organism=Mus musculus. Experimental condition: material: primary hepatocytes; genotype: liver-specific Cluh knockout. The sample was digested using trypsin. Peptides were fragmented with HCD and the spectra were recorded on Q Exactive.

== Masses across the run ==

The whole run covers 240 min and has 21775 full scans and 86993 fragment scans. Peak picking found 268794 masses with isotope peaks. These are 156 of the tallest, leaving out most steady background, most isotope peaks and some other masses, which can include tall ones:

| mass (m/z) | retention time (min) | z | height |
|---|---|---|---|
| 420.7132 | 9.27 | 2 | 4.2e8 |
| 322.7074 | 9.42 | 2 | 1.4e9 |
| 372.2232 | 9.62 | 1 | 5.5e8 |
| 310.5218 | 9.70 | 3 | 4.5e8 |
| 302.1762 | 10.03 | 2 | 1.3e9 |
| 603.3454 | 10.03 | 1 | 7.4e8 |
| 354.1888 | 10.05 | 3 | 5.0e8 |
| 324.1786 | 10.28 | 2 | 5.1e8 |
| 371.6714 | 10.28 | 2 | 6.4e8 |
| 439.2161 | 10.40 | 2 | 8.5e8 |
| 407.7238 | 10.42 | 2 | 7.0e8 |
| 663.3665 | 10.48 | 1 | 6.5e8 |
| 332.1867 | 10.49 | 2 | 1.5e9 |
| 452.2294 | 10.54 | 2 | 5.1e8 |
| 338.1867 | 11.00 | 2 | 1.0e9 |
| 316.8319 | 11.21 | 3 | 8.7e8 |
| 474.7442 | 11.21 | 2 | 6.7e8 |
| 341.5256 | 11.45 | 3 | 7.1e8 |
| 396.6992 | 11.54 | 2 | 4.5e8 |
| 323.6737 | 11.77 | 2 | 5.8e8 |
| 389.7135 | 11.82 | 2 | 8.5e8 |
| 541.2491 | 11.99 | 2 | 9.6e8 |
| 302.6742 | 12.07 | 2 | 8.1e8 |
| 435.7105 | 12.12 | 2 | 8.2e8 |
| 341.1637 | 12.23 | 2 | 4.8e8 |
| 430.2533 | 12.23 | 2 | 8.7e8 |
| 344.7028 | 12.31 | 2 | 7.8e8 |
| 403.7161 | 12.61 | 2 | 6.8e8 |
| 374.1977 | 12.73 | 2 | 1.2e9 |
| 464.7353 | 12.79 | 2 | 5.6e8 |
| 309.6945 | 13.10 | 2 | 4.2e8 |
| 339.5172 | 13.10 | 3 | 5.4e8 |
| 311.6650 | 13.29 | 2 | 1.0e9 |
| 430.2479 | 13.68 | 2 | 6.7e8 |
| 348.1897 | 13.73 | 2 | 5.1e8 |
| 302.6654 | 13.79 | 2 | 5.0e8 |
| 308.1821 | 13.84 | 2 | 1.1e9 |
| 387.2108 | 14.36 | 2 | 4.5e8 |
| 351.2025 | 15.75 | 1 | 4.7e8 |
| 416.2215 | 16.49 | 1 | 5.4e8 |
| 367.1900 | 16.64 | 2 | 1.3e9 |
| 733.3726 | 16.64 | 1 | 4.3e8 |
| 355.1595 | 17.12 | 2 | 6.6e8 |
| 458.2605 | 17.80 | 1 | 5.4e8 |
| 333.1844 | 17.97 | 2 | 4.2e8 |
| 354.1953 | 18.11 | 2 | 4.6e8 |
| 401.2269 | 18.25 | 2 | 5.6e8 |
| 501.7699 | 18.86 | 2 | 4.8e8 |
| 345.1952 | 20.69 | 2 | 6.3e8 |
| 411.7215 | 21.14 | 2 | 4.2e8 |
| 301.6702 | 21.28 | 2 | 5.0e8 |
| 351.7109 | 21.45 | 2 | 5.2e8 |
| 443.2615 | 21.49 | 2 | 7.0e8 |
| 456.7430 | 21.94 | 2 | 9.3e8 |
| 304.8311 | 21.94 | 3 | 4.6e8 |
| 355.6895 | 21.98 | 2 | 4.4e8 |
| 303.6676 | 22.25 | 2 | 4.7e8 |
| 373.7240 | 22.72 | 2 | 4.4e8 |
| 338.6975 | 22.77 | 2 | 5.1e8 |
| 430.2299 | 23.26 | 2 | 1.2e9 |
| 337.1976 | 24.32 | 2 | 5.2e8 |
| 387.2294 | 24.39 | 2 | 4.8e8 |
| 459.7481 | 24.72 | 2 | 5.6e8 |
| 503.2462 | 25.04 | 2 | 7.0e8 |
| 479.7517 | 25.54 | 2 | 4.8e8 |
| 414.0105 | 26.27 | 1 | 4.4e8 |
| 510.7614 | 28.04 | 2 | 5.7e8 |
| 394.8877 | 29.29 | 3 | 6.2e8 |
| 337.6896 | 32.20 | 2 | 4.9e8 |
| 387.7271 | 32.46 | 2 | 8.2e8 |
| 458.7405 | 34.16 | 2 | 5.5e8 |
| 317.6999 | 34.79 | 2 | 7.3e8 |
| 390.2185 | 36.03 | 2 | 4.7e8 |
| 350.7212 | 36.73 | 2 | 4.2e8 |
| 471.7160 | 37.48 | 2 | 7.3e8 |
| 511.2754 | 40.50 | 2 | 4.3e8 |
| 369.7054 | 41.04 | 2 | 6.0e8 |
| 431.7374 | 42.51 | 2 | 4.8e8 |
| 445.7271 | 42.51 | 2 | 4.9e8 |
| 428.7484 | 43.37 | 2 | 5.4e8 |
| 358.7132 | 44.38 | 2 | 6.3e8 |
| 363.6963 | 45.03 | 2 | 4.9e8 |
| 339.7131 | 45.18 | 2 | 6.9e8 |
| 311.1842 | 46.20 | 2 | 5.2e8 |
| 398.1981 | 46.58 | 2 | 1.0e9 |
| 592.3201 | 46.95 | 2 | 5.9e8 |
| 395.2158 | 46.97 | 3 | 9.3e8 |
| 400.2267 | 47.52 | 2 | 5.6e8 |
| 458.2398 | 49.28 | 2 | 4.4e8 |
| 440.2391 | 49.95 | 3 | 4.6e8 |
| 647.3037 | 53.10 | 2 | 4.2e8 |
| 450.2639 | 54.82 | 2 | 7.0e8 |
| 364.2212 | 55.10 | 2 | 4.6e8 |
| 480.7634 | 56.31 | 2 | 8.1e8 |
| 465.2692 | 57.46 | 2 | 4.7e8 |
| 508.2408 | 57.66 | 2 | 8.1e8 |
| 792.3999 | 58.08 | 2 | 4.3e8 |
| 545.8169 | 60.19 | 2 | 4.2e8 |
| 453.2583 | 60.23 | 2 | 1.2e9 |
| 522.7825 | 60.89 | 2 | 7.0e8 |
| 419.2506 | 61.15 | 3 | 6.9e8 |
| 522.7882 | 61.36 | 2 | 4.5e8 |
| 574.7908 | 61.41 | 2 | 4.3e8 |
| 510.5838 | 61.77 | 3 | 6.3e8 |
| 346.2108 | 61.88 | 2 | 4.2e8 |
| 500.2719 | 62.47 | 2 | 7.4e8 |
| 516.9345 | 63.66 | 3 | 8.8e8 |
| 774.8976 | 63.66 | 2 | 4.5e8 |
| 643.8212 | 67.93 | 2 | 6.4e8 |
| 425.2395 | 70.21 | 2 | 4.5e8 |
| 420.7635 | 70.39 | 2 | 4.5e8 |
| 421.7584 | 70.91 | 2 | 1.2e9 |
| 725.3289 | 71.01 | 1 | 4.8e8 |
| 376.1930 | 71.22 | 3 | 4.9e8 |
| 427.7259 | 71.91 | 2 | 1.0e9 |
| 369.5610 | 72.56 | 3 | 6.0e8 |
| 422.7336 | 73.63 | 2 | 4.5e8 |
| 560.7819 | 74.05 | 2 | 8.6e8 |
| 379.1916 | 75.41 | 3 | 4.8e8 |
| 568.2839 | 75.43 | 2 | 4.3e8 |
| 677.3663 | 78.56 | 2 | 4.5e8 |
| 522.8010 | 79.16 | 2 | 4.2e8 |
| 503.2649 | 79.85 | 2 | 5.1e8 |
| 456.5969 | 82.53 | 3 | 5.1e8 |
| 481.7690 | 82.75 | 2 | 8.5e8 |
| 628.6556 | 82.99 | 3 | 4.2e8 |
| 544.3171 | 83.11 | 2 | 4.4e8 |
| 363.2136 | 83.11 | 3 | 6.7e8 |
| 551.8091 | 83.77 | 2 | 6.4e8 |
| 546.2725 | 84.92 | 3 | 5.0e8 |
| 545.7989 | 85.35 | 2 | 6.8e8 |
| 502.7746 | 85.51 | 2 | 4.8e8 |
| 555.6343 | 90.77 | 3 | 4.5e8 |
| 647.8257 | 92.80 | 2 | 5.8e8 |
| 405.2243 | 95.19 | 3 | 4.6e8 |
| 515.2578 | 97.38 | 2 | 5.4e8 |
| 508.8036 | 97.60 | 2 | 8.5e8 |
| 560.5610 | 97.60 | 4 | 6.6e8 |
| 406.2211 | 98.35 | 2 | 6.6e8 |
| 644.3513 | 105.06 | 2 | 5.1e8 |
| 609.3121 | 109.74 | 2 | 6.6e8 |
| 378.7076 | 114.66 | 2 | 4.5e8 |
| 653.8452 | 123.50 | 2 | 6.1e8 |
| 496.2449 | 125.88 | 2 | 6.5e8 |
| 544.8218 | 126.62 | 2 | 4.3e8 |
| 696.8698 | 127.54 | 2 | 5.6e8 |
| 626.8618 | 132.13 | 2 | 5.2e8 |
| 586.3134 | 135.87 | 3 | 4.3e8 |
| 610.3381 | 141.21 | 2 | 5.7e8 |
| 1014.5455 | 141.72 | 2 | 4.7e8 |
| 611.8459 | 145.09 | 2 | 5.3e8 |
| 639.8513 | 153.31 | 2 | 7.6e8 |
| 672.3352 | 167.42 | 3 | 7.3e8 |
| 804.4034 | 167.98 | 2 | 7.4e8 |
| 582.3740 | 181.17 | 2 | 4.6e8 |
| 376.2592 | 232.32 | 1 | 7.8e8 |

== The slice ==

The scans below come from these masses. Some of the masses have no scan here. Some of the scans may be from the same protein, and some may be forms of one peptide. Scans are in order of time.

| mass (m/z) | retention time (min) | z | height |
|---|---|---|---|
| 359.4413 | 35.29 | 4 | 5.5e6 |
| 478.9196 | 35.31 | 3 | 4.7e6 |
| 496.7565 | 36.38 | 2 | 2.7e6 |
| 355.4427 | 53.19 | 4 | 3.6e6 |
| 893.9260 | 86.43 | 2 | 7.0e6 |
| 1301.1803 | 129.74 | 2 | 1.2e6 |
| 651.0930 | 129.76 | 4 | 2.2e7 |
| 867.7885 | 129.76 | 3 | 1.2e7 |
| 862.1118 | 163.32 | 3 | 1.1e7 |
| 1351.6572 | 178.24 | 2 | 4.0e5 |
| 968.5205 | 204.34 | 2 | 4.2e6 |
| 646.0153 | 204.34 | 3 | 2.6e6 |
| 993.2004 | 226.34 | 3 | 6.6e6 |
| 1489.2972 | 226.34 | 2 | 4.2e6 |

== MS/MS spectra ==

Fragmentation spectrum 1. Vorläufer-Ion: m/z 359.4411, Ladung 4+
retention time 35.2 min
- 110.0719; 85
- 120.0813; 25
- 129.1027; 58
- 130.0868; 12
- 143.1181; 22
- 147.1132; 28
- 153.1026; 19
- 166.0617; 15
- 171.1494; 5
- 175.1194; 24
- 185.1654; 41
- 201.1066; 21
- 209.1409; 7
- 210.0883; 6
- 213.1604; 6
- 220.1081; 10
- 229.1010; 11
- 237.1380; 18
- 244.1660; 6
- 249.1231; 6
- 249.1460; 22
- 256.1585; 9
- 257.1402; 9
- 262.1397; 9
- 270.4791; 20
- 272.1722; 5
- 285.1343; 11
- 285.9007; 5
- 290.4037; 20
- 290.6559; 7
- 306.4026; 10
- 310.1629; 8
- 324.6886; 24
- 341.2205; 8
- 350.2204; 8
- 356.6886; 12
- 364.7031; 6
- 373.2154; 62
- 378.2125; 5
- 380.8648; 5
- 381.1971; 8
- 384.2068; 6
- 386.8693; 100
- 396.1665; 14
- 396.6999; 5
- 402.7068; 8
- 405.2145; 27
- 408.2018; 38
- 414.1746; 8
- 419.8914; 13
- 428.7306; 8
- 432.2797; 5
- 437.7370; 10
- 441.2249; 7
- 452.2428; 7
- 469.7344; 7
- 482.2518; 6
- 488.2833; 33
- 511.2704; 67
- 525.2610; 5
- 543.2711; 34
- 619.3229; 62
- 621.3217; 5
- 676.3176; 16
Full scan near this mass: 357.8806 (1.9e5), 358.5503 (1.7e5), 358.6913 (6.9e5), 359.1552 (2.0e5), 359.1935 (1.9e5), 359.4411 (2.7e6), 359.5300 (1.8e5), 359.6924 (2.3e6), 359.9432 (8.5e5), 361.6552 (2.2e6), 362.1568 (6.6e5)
ID: LVHFEPHM[Oxidation]RPR
Probability correct: 99%
Source protein: Mitochondrial amidoxime-reducing component 1 (Mtarc1, Q9CW42)
Explained peaks:
110.0719: H immonium
120.0813: F immonium
175.1194: y1
185.1654: a2
213.1604: b2
249.1460: b4++
270.4791: y6+++
272.1722: y2
306.4026: y9++++
324.6886: y5-CH4SO++
350.2204: b3
356.6886: y5++
373.2154: y6-CH4SO++
384.2068: internal VHF
396.6999: y6-NH3++
405.2145: y6++
408.2018: y9+++
437.7370: y7-CH4SO++
441.2249: y10+++
469.7344: y7++
511.2704: y8-CH4SO++
543.2711: y8++

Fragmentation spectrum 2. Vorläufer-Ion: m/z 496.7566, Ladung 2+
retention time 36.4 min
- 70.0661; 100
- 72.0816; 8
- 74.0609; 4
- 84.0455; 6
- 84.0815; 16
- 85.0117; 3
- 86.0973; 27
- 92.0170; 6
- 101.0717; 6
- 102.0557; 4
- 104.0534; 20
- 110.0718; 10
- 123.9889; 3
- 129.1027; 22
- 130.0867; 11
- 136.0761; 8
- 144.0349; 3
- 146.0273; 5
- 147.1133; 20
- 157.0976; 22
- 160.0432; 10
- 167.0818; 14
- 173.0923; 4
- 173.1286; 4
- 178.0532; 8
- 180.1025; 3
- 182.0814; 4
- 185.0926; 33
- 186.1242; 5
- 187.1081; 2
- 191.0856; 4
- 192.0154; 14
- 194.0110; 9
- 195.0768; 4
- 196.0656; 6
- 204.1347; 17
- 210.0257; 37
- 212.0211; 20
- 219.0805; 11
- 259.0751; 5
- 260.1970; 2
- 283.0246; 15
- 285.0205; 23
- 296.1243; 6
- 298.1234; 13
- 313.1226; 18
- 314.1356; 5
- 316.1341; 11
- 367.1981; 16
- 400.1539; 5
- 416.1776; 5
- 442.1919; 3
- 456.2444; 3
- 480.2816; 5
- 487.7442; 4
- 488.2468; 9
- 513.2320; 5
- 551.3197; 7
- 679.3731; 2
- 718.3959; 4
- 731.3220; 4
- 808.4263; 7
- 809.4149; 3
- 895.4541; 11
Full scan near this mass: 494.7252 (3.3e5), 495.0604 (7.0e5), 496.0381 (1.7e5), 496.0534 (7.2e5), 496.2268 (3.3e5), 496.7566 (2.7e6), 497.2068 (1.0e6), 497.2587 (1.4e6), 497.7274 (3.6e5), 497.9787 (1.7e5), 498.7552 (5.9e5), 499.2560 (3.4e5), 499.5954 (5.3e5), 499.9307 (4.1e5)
ID: PSEQALYGK
Probability correct: 99%
Source protein: Mitochondrial amidoxime-reducing component 1 (Mtarc1, Q9CW42)
Explained peaks:
70.0661: P immonium
84.0455: E-H2O immonium
84.0815: K-NH3 immonium
86.0973: L/I immonium
101.0717: Q immonium
102.0557: E immonium
129.1027: y1-H2O
130.0867: y1-NH3
136.0761: Y immonium
147.1133: y1
157.0976: a2
167.0818: b2-H2O
185.0926: b2
186.1242: y2-H2O
187.1081: y2-NH3
204.1347: y2
296.1243: b3-H2O
314.1356: b3
367.1981: y3
416.1776: internal SEQA
442.1919: b4
480.2816: y4
488.2468: precursor-NH3++
513.2320: b5
551.3197: y5
679.3731: y6
808.4263: y7
895.4541: y8

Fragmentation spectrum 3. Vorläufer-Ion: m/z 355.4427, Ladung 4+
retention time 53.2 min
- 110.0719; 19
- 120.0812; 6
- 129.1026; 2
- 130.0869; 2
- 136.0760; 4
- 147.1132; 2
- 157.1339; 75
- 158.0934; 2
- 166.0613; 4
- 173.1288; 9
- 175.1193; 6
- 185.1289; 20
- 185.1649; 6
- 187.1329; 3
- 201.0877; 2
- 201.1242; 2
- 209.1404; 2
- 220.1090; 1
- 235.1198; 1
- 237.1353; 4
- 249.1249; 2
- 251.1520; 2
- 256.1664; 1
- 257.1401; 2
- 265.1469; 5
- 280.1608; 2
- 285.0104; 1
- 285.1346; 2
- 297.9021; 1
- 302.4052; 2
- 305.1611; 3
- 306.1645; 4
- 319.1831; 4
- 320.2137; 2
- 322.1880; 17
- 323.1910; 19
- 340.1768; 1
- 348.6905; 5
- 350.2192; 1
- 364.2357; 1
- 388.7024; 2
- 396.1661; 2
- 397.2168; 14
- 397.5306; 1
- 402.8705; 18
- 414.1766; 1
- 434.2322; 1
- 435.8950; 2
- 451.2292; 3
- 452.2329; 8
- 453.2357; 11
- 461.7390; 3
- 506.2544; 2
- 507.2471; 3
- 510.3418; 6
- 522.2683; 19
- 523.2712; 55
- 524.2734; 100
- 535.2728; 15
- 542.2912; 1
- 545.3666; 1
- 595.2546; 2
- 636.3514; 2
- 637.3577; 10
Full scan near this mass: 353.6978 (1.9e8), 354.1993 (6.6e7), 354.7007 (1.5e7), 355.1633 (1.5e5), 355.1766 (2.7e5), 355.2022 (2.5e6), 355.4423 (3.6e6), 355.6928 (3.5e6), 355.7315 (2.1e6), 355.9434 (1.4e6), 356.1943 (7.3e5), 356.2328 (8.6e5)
Relative to scan 1, this peptide measures about 15.99 Da lighter. Recurring here: scan 1's b3 and y1. Shifted by that mass, divided by the ion's charge: that scan's y5++ to 348.6905, y6++ to 397.2168, y6+++ to 265.1469, y7++ to 461.7390, y8++ to 535.2728.
ID: LVHFEPHMRPR
Probability correct: 99%
Source protein: Mitochondrial amidoxime-reducing component 1 (Mtarc1, Q9CW42)
Explained peaks:
110.0719: H immonium
120.0812: F immonium
158.0934: y1-NH3
175.1193: y1
185.1649: a2
265.1469: y6+++
280.1608: y4++
302.4052: y9++++
340.1768: y5-NH3++
348.6905: y5++
350.2192: b3
388.7024: y6-NH3++
396.1661: internal HFE-H2O
397.2168: y6++
402.8705: y9+++
414.1766: internal HFE
435.8950: y10+++
461.7390: y7++
535.2728: y8++
542.2912: y4-NH3

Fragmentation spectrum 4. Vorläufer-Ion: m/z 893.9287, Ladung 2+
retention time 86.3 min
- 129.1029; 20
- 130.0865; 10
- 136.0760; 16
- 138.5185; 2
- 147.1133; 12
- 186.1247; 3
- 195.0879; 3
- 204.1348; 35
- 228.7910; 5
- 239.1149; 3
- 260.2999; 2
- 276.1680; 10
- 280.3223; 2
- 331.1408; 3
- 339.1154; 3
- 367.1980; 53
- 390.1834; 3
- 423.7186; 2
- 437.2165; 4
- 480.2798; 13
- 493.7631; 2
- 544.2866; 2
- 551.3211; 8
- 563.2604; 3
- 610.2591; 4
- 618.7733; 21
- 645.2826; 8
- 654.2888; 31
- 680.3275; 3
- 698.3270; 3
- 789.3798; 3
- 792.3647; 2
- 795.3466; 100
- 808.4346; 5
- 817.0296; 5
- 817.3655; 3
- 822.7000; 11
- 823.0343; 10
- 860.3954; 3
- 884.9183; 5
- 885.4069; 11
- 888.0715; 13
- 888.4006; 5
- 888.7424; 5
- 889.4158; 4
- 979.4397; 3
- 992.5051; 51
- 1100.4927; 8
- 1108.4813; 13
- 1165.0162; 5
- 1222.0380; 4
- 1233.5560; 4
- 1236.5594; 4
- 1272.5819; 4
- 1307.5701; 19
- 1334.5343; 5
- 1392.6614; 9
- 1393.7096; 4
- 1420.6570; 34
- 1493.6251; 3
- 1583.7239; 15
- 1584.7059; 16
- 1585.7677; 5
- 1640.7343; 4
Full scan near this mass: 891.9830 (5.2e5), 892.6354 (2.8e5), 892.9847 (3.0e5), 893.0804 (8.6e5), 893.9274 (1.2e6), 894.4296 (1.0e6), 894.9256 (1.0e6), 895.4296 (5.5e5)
Compared with scan 2, this peptide measures about 794.34 Da heavier. The peaks in common include that scan's y1, y2, y3, y4 and y5. Shifted by that mass: that scan's b2 to 979.4397 (b8 here), b3 to 1108.4813 (b9 here), b5 to 1307.5701 (b11 here).
ID: SYRLC[Carbamidomethyl]DPSEQALYGK
Probability correct: 99%
Source protein: Mitochondrial amidoxime-reducing component 1 (Mtarc1, Q9CW42)
Explained peaks:
129.1029: y1-H2O
130.0865: y1-NH3
136.0760: Y immonium
147.1133: y1
186.1247: y2-H2O
204.1348: y2
367.1980: y3
390.1834: b3-NH3
480.2798: y4
551.3211: y5
610.2591: b10-NH3++
618.7733: b10++
645.2826: b11-H2O++
654.2888: b11++
680.3275: b5
792.3647: b13++
795.3466: b6
884.9183: precursor-H2O++
885.4069: precursor-NH3++
979.4397: b8
992.5051: y9
1108.4813: b9
1307.5701: b11
1392.6614: a12
1420.6570: b12
1583.7239: b13
1640.7343: b14

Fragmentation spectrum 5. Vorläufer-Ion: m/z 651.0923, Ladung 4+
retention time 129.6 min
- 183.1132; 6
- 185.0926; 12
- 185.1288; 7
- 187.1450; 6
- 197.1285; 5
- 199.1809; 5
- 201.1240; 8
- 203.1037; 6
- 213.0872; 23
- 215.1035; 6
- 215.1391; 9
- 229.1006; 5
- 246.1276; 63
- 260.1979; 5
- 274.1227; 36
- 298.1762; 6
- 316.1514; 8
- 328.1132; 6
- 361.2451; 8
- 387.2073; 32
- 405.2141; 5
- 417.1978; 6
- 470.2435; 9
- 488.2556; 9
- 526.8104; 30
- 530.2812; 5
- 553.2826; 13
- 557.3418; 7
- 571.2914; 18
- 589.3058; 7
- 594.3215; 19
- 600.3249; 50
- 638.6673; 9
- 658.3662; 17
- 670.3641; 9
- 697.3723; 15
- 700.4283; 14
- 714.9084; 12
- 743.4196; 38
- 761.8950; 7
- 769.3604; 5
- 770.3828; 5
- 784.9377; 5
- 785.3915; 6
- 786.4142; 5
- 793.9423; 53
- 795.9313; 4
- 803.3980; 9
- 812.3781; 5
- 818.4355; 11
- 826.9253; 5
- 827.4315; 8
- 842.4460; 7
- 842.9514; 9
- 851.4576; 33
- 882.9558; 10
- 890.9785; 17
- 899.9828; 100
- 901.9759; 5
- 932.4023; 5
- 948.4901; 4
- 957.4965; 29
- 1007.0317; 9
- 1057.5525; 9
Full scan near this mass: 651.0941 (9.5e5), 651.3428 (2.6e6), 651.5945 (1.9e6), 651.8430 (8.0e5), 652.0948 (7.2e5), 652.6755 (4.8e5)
ID: C[Carbamidomethyl]LLTTVDPDTGISDRKEPLETLK
Probability correct: 99%
Source protein: Mitochondrial amidoxime-reducing component 1 (Mtarc1, Q9CW42)
Explained peaks:
183.1132: internal TV-H2O
185.0926: internal DP-CO
187.1450: internal LT-CO
197.1285: internal LT-H2O
201.1240: internal TV
203.1037: internal TT
213.0872: internal DP
215.1035: internal VD
215.1391: internal LT
246.1276: a2
260.1979: y2
274.1227: b2
316.1514: internal TVD
328.1132: internal DPD
361.2451: y3
387.2073: b3
417.1978: internal TTVD
470.2435: b4-H2O
488.2556: b4
557.3418: y9++
571.2914: b5-H2O
589.3058: b5
600.3249: y16+++
638.6673: y17+++
658.3662: y11++
670.3641: b6-H2O
700.4283: y6
714.9084: y12++
743.4196: y13++
784.9377: y14-H2O++
785.3915: b7-H2O
793.9423: y14++
803.3980: b7
842.4460: y15-H2O++
842.9514: y15-NH3++
851.4576: y15++
890.9785: y16-H2O++
899.9828: y16++
948.4901: y17-H2O++
957.4965: y17++
1007.0317: y18++
1057.5525: y19++

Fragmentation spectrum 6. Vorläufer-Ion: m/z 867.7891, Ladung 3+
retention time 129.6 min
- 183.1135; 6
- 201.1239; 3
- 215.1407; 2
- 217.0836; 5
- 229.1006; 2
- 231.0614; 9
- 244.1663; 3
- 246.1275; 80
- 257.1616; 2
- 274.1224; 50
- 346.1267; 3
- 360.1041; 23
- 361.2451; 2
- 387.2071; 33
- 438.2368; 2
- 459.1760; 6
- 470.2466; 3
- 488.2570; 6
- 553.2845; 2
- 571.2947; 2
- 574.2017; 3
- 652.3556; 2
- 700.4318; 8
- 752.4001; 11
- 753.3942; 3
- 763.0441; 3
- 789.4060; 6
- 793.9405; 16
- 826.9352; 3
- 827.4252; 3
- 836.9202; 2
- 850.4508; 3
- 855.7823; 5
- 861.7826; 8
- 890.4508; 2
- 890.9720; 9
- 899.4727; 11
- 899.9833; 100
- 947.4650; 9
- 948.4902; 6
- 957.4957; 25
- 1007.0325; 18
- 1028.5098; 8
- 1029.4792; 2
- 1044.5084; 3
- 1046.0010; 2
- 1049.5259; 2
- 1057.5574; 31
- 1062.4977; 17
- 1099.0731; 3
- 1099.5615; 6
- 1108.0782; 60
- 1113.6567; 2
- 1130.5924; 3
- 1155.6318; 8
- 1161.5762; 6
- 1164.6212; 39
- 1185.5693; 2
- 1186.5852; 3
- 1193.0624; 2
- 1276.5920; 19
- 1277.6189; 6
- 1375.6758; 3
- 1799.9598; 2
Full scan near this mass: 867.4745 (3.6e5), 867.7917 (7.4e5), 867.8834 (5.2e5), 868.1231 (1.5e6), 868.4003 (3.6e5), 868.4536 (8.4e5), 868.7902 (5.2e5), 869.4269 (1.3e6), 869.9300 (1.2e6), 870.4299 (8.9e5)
The same neutral mass as scan 5, at another charge and at about the same time. Recurring here: scan 5's b4, y3, y6, y14++, y16++, y17++, y18++ and y19++.
ID: C[Carbamidomethyl]LLTTVDPDTGISDRKEPLETLK
Probability correct: 90%
Source protein: Mitochondrial amidoxime-reducing component 1 (Mtarc1, Q9CW42)
Explained peaks:
183.1135: internal TV-H2O
201.1239: internal TV
215.1407: internal LT
217.0836: internal DT
246.1275: a2
274.1224: b2
361.2451: y3
387.2071: b3
470.2466: b4-H2O
488.2570: b4
571.2947: b5-H2O
700.4318: y6
793.9405: y14++
861.7826: precursor-H2O+++
890.9720: y16-H2O++
899.9833: y16++
948.4902: y17-H2O++
957.4957: y17++
1007.0325: y18++
1057.5574: y19++
1099.0731: y20-H2O++
1099.5615: y20-NH3++
1108.0782: y20++
1113.6567: y9
1164.6212: y21++

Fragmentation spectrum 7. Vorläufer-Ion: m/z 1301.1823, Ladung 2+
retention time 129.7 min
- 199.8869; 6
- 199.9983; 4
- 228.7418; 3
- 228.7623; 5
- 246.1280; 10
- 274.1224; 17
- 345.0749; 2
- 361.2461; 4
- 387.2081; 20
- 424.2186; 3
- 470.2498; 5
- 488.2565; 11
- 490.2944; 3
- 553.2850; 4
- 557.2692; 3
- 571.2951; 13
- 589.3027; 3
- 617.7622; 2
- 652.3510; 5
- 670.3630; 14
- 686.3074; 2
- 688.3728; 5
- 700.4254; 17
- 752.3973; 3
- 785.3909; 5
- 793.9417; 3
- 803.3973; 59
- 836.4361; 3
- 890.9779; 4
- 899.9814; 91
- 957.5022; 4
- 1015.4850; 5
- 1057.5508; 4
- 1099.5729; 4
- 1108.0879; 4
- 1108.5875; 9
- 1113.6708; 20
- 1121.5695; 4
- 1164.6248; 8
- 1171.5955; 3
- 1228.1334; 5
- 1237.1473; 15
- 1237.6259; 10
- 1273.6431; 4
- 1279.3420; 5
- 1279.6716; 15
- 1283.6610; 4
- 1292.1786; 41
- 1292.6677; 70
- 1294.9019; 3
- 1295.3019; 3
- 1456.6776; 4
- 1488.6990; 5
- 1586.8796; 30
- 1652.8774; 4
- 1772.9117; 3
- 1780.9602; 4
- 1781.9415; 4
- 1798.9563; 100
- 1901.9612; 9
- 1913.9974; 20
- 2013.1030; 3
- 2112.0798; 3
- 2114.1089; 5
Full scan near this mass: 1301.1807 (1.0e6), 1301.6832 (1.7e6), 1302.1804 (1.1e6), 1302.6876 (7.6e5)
Same neutral mass as scan 6, in a different charge state and at about the same time. Shared peaks include scan 6's y6, y9, y14++, y16++, y17++, y19++, y20++ and y21++.
ID: C[Carbamidomethyl]LLTTVDPDTGISDRKEPLETLK
Probability correct: 99%
Source protein: Mitochondrial amidoxime-reducing component 1 (Mtarc1, Q9CW42)
Explained peaks:
246.1280: a2
274.1224: b2
361.2461: y3
387.2081: b3
470.2498: b4-H2O
488.2565: b4
490.2944: y4
571.2951: b5-H2O
589.3027: b5
670.3630: b6-H2O
688.3728: b6
700.4254: y6
785.3909: b7-H2O
793.9417: y14++
803.3973: b7
890.9779: y16-H2O++
899.9814: y16++
957.5022: y17++
1015.4850: b9
1057.5508: y19++
1099.5729: y20-NH3++
1108.0879: y20++
1108.5875: y20++ isotope
1113.6708: y9
1164.6248: y21++
1171.5955: b21++
1228.1334: b22++
1292.1786: precursor-H2O++
1292.6677: precursor-NH3++
1488.6990: b14
1586.8796: y14
1772.9117: b16
1780.9602: y16-H2O
1781.9415: y16-NH3
1798.9563: y16
1901.9612: b17
1913.9974: y17
2112.0798: b19
2114.1089: y19

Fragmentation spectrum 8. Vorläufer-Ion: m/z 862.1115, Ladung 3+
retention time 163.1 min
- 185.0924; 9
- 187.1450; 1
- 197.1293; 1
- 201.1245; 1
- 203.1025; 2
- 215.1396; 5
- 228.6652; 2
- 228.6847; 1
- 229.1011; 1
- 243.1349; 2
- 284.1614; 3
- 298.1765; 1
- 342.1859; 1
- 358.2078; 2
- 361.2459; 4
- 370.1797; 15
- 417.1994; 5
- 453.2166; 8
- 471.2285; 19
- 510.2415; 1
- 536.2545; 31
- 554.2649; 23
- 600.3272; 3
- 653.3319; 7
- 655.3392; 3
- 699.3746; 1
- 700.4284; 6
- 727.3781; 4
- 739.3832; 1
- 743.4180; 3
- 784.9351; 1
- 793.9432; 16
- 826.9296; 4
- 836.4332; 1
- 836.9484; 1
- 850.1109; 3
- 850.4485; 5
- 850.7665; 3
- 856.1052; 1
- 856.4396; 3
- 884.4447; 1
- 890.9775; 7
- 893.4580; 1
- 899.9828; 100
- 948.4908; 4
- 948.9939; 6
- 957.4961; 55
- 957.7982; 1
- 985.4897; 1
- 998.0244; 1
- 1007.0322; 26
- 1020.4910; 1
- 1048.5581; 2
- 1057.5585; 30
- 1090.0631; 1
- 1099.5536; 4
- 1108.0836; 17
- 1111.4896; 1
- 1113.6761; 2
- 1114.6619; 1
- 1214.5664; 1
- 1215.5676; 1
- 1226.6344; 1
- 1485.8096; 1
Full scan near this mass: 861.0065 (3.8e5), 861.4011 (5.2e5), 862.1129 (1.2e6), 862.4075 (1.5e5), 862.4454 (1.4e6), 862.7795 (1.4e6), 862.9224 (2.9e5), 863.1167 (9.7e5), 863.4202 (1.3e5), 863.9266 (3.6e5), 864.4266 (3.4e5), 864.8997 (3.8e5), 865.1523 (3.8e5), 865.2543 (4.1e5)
ID: C[Pyro-carbamidomethyl]LLTTVDPDTGISDRKEPLETLK
Probability correct: 40%
Alternative assignments: other 60%
Source protein: Mitochondrial amidoxime-reducing component 1 (Mtarc1, Q9CW42), if the peptide is right
Explained peaks:
185.0924: internal TT-H2O
187.1450: internal LT-CO
197.1293: internal LT-H2O
201.1245: internal TV
203.1025: internal TT
215.1396: internal LT
229.1011: a2
243.1349: internal LE
342.1859: a3
361.2459: y3
370.1797: b3
417.1994: internal TTVD
453.2166: b4-H2O
471.2285: b4
554.2649: b5-H2O
653.3319: b6-H2O
700.4284: y6
743.4180: y13++
784.9351: y14-H2O++
793.9432: y14++
856.1052: precursor-H2O+++
856.4396: precursor-NH3+++
890.9775: y16-H2O++
899.9828: y16++
948.4908: y17-H2O++
948.9939: y17-NH3++
957.4961: y17++
998.0244: y18-H2O++
1007.0322: y18++
1048.5581: y19-H2O++
1057.5585: y19++
1099.5536: y20-NH3++
1108.0836: y20++
1113.6761: y9

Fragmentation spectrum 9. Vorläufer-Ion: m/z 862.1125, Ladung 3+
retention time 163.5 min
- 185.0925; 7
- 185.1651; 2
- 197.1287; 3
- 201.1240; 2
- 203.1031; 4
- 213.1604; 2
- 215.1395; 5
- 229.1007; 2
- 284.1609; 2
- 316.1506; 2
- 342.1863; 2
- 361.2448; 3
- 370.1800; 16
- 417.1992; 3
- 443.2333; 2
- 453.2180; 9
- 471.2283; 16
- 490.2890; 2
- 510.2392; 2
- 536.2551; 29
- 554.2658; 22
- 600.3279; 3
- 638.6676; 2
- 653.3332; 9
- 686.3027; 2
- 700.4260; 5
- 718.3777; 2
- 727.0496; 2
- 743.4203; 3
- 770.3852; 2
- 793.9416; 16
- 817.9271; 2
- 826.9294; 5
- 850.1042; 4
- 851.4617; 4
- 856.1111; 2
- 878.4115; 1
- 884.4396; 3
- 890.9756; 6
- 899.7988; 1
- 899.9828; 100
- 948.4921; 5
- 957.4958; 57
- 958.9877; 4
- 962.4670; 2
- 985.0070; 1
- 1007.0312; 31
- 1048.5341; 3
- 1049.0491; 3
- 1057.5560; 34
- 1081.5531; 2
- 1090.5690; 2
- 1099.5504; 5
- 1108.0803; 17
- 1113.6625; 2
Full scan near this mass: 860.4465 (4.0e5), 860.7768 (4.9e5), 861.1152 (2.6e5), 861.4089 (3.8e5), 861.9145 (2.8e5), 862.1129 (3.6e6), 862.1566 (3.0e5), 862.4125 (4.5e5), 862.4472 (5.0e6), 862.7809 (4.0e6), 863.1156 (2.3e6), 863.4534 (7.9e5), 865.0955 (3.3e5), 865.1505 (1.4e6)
Against scan 5, the neutral mass is about 17.02 Da lighter. Shared peaks include that scan's y6, y13++, y14++, y15++, y16++, y17++, y18++ and y19++. Shifted by that mass: that scan's b3 to 370.1800, b4 to 471.2283.
ID: C[Pyro-carbamidomethyl]LLTTVDPDTGISDRKEPLETLK
Probability correct: 70%
Alternative assignments: other 30%
Source protein: Mitochondrial amidoxime-reducing component 1 (Mtarc1, Q9CW42), if the peptide is right
Explained peaks:
185.0925: internal TT-H2O
197.1287: internal LT-H2O
201.1240: internal TV
203.1031: internal TT
215.1395: internal LT
229.1007: a2
316.1506: internal TVD
342.1863: a3
361.2448: y3
370.1800: b3
417.1992: internal TTVD
443.2333: a4
453.2180: b4-H2O
471.2283: b4
490.2890: y4
554.2658: b5-H2O
653.3332: b6-H2O
700.4260: y6
743.4203: y13++
793.9416: y14++
851.4617: y15++
856.1111: precursor-H2O+++
890.9756: y16-H2O++
899.9828: y16++
948.4921: y17-H2O++
957.4958: y17++
1007.0312: y18++
1049.0491: y19-NH3++
1057.5560: y19++
1108.0803: y20++
1113.6625: y9

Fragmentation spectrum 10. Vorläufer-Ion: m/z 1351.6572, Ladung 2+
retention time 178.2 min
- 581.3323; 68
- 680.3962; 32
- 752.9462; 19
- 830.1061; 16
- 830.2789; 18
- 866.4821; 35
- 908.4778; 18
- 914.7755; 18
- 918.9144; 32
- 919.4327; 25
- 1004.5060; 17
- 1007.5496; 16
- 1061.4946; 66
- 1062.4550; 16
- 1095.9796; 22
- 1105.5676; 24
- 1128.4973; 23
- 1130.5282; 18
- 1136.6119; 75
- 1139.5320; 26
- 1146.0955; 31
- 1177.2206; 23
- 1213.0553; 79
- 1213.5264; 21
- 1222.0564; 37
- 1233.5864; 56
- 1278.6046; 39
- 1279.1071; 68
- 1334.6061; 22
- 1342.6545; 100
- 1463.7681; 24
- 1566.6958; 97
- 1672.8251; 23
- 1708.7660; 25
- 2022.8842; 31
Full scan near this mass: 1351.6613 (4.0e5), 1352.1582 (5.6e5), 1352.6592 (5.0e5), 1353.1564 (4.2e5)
ID: VHGLEIQGRDC[Carbamidomethyl]GEDAAQWVSSFLK
Probability correct: 90%
Source protein: Mitochondrial amidoxime-reducing component 1 (Mtarc1, Q9CW42)
Explained peaks:
581.3323: y5
680.3962: y6
866.4821: y7
918.9144: b17++
1061.4946: b19++
1105.5676: b10
1136.6119: y10
1139.5320: b21-H2O++
1213.0553: b22-H2O++
1213.5264: b22-NH3++
1222.0564: b22++
1233.5864: y22++
1278.6046: b23++
1279.1071: b23++ isotope
1342.6545: precursor-H2O++
1566.6958: b14
1708.7660: b16
2022.8842: b18

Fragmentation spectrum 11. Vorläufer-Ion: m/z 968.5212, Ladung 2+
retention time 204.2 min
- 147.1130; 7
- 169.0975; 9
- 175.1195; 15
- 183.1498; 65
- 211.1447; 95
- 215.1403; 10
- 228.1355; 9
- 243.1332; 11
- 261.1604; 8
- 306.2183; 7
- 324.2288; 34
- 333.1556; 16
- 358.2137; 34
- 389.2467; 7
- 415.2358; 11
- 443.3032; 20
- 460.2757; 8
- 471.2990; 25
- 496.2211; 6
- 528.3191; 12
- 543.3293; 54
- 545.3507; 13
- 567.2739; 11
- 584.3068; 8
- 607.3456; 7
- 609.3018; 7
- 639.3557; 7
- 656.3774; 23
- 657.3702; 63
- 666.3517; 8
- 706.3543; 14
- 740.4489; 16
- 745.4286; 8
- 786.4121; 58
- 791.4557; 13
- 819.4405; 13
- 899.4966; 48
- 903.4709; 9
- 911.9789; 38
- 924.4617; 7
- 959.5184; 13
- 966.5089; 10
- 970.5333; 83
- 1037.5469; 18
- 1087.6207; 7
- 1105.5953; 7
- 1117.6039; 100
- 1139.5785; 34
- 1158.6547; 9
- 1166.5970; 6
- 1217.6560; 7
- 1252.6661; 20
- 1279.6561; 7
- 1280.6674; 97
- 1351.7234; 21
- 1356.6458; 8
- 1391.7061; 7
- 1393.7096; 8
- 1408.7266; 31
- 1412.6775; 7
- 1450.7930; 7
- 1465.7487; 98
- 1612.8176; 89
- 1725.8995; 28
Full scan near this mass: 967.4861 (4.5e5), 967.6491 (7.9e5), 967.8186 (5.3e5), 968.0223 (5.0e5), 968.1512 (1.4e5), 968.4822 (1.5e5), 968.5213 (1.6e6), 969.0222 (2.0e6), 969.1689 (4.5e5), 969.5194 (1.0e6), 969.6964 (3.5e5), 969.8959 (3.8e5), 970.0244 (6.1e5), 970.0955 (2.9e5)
ID: LPIFGQYFALENPGTIR
Probability correct: 99%
Source protein: Mitochondrial amidoxime-reducing component 1 (Mtarc1, Q9CW42)
Explained peaks:
175.1195: y1
183.1498: a2
211.1447: b2
215.1403: internal TI
243.1332: internal LE
261.1604: internal IF
306.2183: b3-H2O
324.2288: b3
333.1556: internal FGQ
358.2137: internal PIF
415.2358: internal PIFG
443.3032: a4
471.2990: b4
496.2211: internal FGQY
528.3191: b5
543.3293: y5
639.3557: b6-NH3
656.3774: b6
657.3702: y6
706.3543: internal PIFGQY
786.4121: y7
819.4405: b7
899.4966: y8
903.4709: y16-NH3++
911.9789: y16++
959.5184: precursor-H2O++
966.5089: b8
970.5333: y9
1037.5469: b9
1117.6039: y10
1280.6674: y11
1391.7061: y12-NH3
1393.7096: b12
1408.7266: y12
1465.7487: y13
1612.8176: y14
1725.8995: y15

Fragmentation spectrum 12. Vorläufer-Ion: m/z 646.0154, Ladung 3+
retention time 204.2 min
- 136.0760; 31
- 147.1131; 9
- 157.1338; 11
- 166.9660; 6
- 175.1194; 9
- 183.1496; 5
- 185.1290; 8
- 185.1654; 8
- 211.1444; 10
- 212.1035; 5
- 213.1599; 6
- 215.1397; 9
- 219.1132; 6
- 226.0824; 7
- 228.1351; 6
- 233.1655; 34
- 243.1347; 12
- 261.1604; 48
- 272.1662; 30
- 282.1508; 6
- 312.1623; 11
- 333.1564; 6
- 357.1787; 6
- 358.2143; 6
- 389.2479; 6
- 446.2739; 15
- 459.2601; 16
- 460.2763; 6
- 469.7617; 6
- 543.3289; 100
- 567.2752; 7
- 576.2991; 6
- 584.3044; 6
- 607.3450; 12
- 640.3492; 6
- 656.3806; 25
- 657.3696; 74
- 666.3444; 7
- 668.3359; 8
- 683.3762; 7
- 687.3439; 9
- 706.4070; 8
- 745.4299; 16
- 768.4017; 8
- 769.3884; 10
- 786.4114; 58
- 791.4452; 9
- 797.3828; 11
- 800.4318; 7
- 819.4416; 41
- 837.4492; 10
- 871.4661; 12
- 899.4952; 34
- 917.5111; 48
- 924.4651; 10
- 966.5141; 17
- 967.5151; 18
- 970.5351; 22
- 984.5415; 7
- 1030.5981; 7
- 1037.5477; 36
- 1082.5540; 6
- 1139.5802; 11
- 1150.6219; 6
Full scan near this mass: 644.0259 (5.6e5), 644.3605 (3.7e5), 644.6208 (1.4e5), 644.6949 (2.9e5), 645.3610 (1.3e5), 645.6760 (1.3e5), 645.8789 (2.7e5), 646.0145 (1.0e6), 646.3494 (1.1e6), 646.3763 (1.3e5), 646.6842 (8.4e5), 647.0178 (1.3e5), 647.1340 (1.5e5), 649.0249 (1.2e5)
The same neutral mass as scan 11, in a different charge state and at about the same time. Shared peaks include scan 11's b8, b9, y1, y5, y6, y7, y8 and y9.
ID: LPIFGQYFALENPGTIR
Probability correct: 99%
Source protein: Mitochondrial amidoxime-reducing component 1 (Mtarc1, Q9CW42)
Explained peaks:
136.0760: Y immonium
157.1338: internal AL-CO
175.1194: y1
183.1496: a2
185.1290: internal AL
211.1444: b2
212.1035: internal NP
215.1397: internal TI
219.1132: internal FA
233.1655: internal IF-CO
243.1347: internal LE
261.1604: internal IF
272.1662: y5++
333.1564: internal FGQ
357.1787: internal LEN
358.2143: internal PIF
389.2479: y3
446.2739: y4
543.3289: y5
656.3806: b6
657.3696: y6
768.4017: y7-H2O
769.3884: y7-NH3
786.4114: y7
791.4452: a7
819.4416: b7
899.4952: y8
966.5141: b8
967.5151: b8 isotope
970.5351: y9
1037.5477: b9
1150.6219: b10

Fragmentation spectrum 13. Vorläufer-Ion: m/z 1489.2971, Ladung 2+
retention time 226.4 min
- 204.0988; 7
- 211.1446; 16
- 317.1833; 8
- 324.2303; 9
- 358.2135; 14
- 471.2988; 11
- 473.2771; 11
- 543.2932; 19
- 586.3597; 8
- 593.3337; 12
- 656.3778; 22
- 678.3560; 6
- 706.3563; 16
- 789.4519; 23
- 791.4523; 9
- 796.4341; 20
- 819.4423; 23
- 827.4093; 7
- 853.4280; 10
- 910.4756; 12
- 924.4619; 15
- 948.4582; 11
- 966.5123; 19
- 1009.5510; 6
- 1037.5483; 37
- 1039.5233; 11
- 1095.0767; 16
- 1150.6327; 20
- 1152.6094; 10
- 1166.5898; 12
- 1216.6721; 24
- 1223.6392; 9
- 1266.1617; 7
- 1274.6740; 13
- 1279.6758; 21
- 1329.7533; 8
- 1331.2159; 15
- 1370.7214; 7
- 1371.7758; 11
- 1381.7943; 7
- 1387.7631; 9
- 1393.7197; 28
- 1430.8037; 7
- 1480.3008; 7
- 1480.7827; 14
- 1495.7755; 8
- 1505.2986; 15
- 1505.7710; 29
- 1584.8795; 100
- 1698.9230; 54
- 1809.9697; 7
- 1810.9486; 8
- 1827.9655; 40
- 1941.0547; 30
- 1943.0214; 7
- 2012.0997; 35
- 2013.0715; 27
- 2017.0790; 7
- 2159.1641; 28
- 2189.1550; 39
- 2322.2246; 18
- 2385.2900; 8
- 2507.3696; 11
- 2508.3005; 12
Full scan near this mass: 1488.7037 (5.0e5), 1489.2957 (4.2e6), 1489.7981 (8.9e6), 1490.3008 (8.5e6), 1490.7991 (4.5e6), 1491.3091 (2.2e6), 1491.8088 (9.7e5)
Compared with scan 11, this peptide measures about 1041.55 Da heavier. The peaks in common include that scan's b2, b3, b4, b6, b7, b8, b9 and b12. Shifted by that mass: scan 11's y1 to 1216.6721 (y11 here), y5 to 1584.8795 (y15 here), y6 to 1698.9230 (y16 here), y7 to 1827.9655 (y17 here), y8 to 1941.0547 (y18 here).
ID: LPIFGQYFALENPGTIRVGDPVYLLGQ
Probability correct: 99%
Source protein: Mitochondrial amidoxime-reducing component 1 (Mtarc1, Q9CW42)
Explained peaks:
204.0988: y2
211.1446: b2
317.1833: y3
324.2303: b3
358.2135: internal PIF
471.2988: b4
473.2771: internal PVYL
543.2932: internal PIFGQ
586.3597: internal PVYLL
593.3337: y5
656.3778: b6
706.3563: internal PIFGQY
789.4519: y7
791.4523: a7
819.4423: b7
966.5123: b8
1009.5510: a9
1037.5483: b9
1095.0767: b20++
1150.6327: b10
1152.6094: y21-H2O++
1216.6721: y11
1266.1617: b23-NH3++
1274.6740: b23++
1279.6758: b11
1329.7533: y12
1331.2159: b24++
1387.7631: b25++
1393.7197: b12
1430.8037: y13
1480.3008: precursor-H2O++
1480.7827: precursor-NH3++
1584.8795: y15
1698.9230: y16
1809.9697: y17-H2O
1810.9486: y17-NH3
1827.9655: y17
1941.0547: y18
2012.0997: y19
2159.1641: y20
2189.1550: b20
2322.2246: y21

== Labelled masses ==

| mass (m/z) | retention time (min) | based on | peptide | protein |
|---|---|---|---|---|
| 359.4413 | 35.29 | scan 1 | LVHFEPHM[Oxidation]RPR | Mtarc1 |
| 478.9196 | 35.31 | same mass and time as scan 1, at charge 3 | LVHFEPHM[Oxidation]RPR | Mtarc1 |
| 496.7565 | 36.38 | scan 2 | PSEQALYGK | Mtarc1 |
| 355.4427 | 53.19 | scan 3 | LVHFEPHMRPR | Mtarc1 |
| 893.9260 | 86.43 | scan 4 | SYRLC[Carbamidomethyl]DPSEQALYGK | Mtarc1 |
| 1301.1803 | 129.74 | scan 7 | C[Carbamidomethyl]LLTTVDPDTGISDRKEPLETLK | Mtarc1 |
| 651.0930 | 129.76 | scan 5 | C[Carbamidomethyl]LLTTVDPDTGISDRKEPLETLK | Mtarc1 |
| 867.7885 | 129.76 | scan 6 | C[Carbamidomethyl]LLTTVDPDTGISDRKEPLETLK | Mtarc1 |
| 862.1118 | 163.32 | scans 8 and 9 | C[Pyro-carbamidomethyl]LLTTVDPDTGISDRKEPLETLK (uncertain) | Mtarc1, if the peptide is right |
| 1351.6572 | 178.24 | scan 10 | VHGLEIQGRDC[Carbamidomethyl]GEDAAQWVSSFLK | Mtarc1 |
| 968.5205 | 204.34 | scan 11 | LPIFGQYFALENPGTIR | Mtarc1 |
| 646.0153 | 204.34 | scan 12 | LPIFGQYFALENPGTIR | Mtarc1 |
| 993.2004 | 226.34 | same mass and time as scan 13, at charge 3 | LPIFGQYFALENPGTIRVGDPVYLLGQ | Mtarc1 |
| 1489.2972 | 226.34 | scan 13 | LPIFGQYFALENPGTIRVGDPVYLLGQ | Mtarc1 |

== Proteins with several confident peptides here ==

- Scans 1, 2, 3, 4, 5, 6, 7, 10, 11, 12 and 13: 7 peptides of Mitochondrial amidoxime-reducing component 1 (Mtarc1, Q9CW42). These scans cover residues 154-177, 183-193 and 276-340 of its 340 residues. Scans 8 and 9 may belong here too.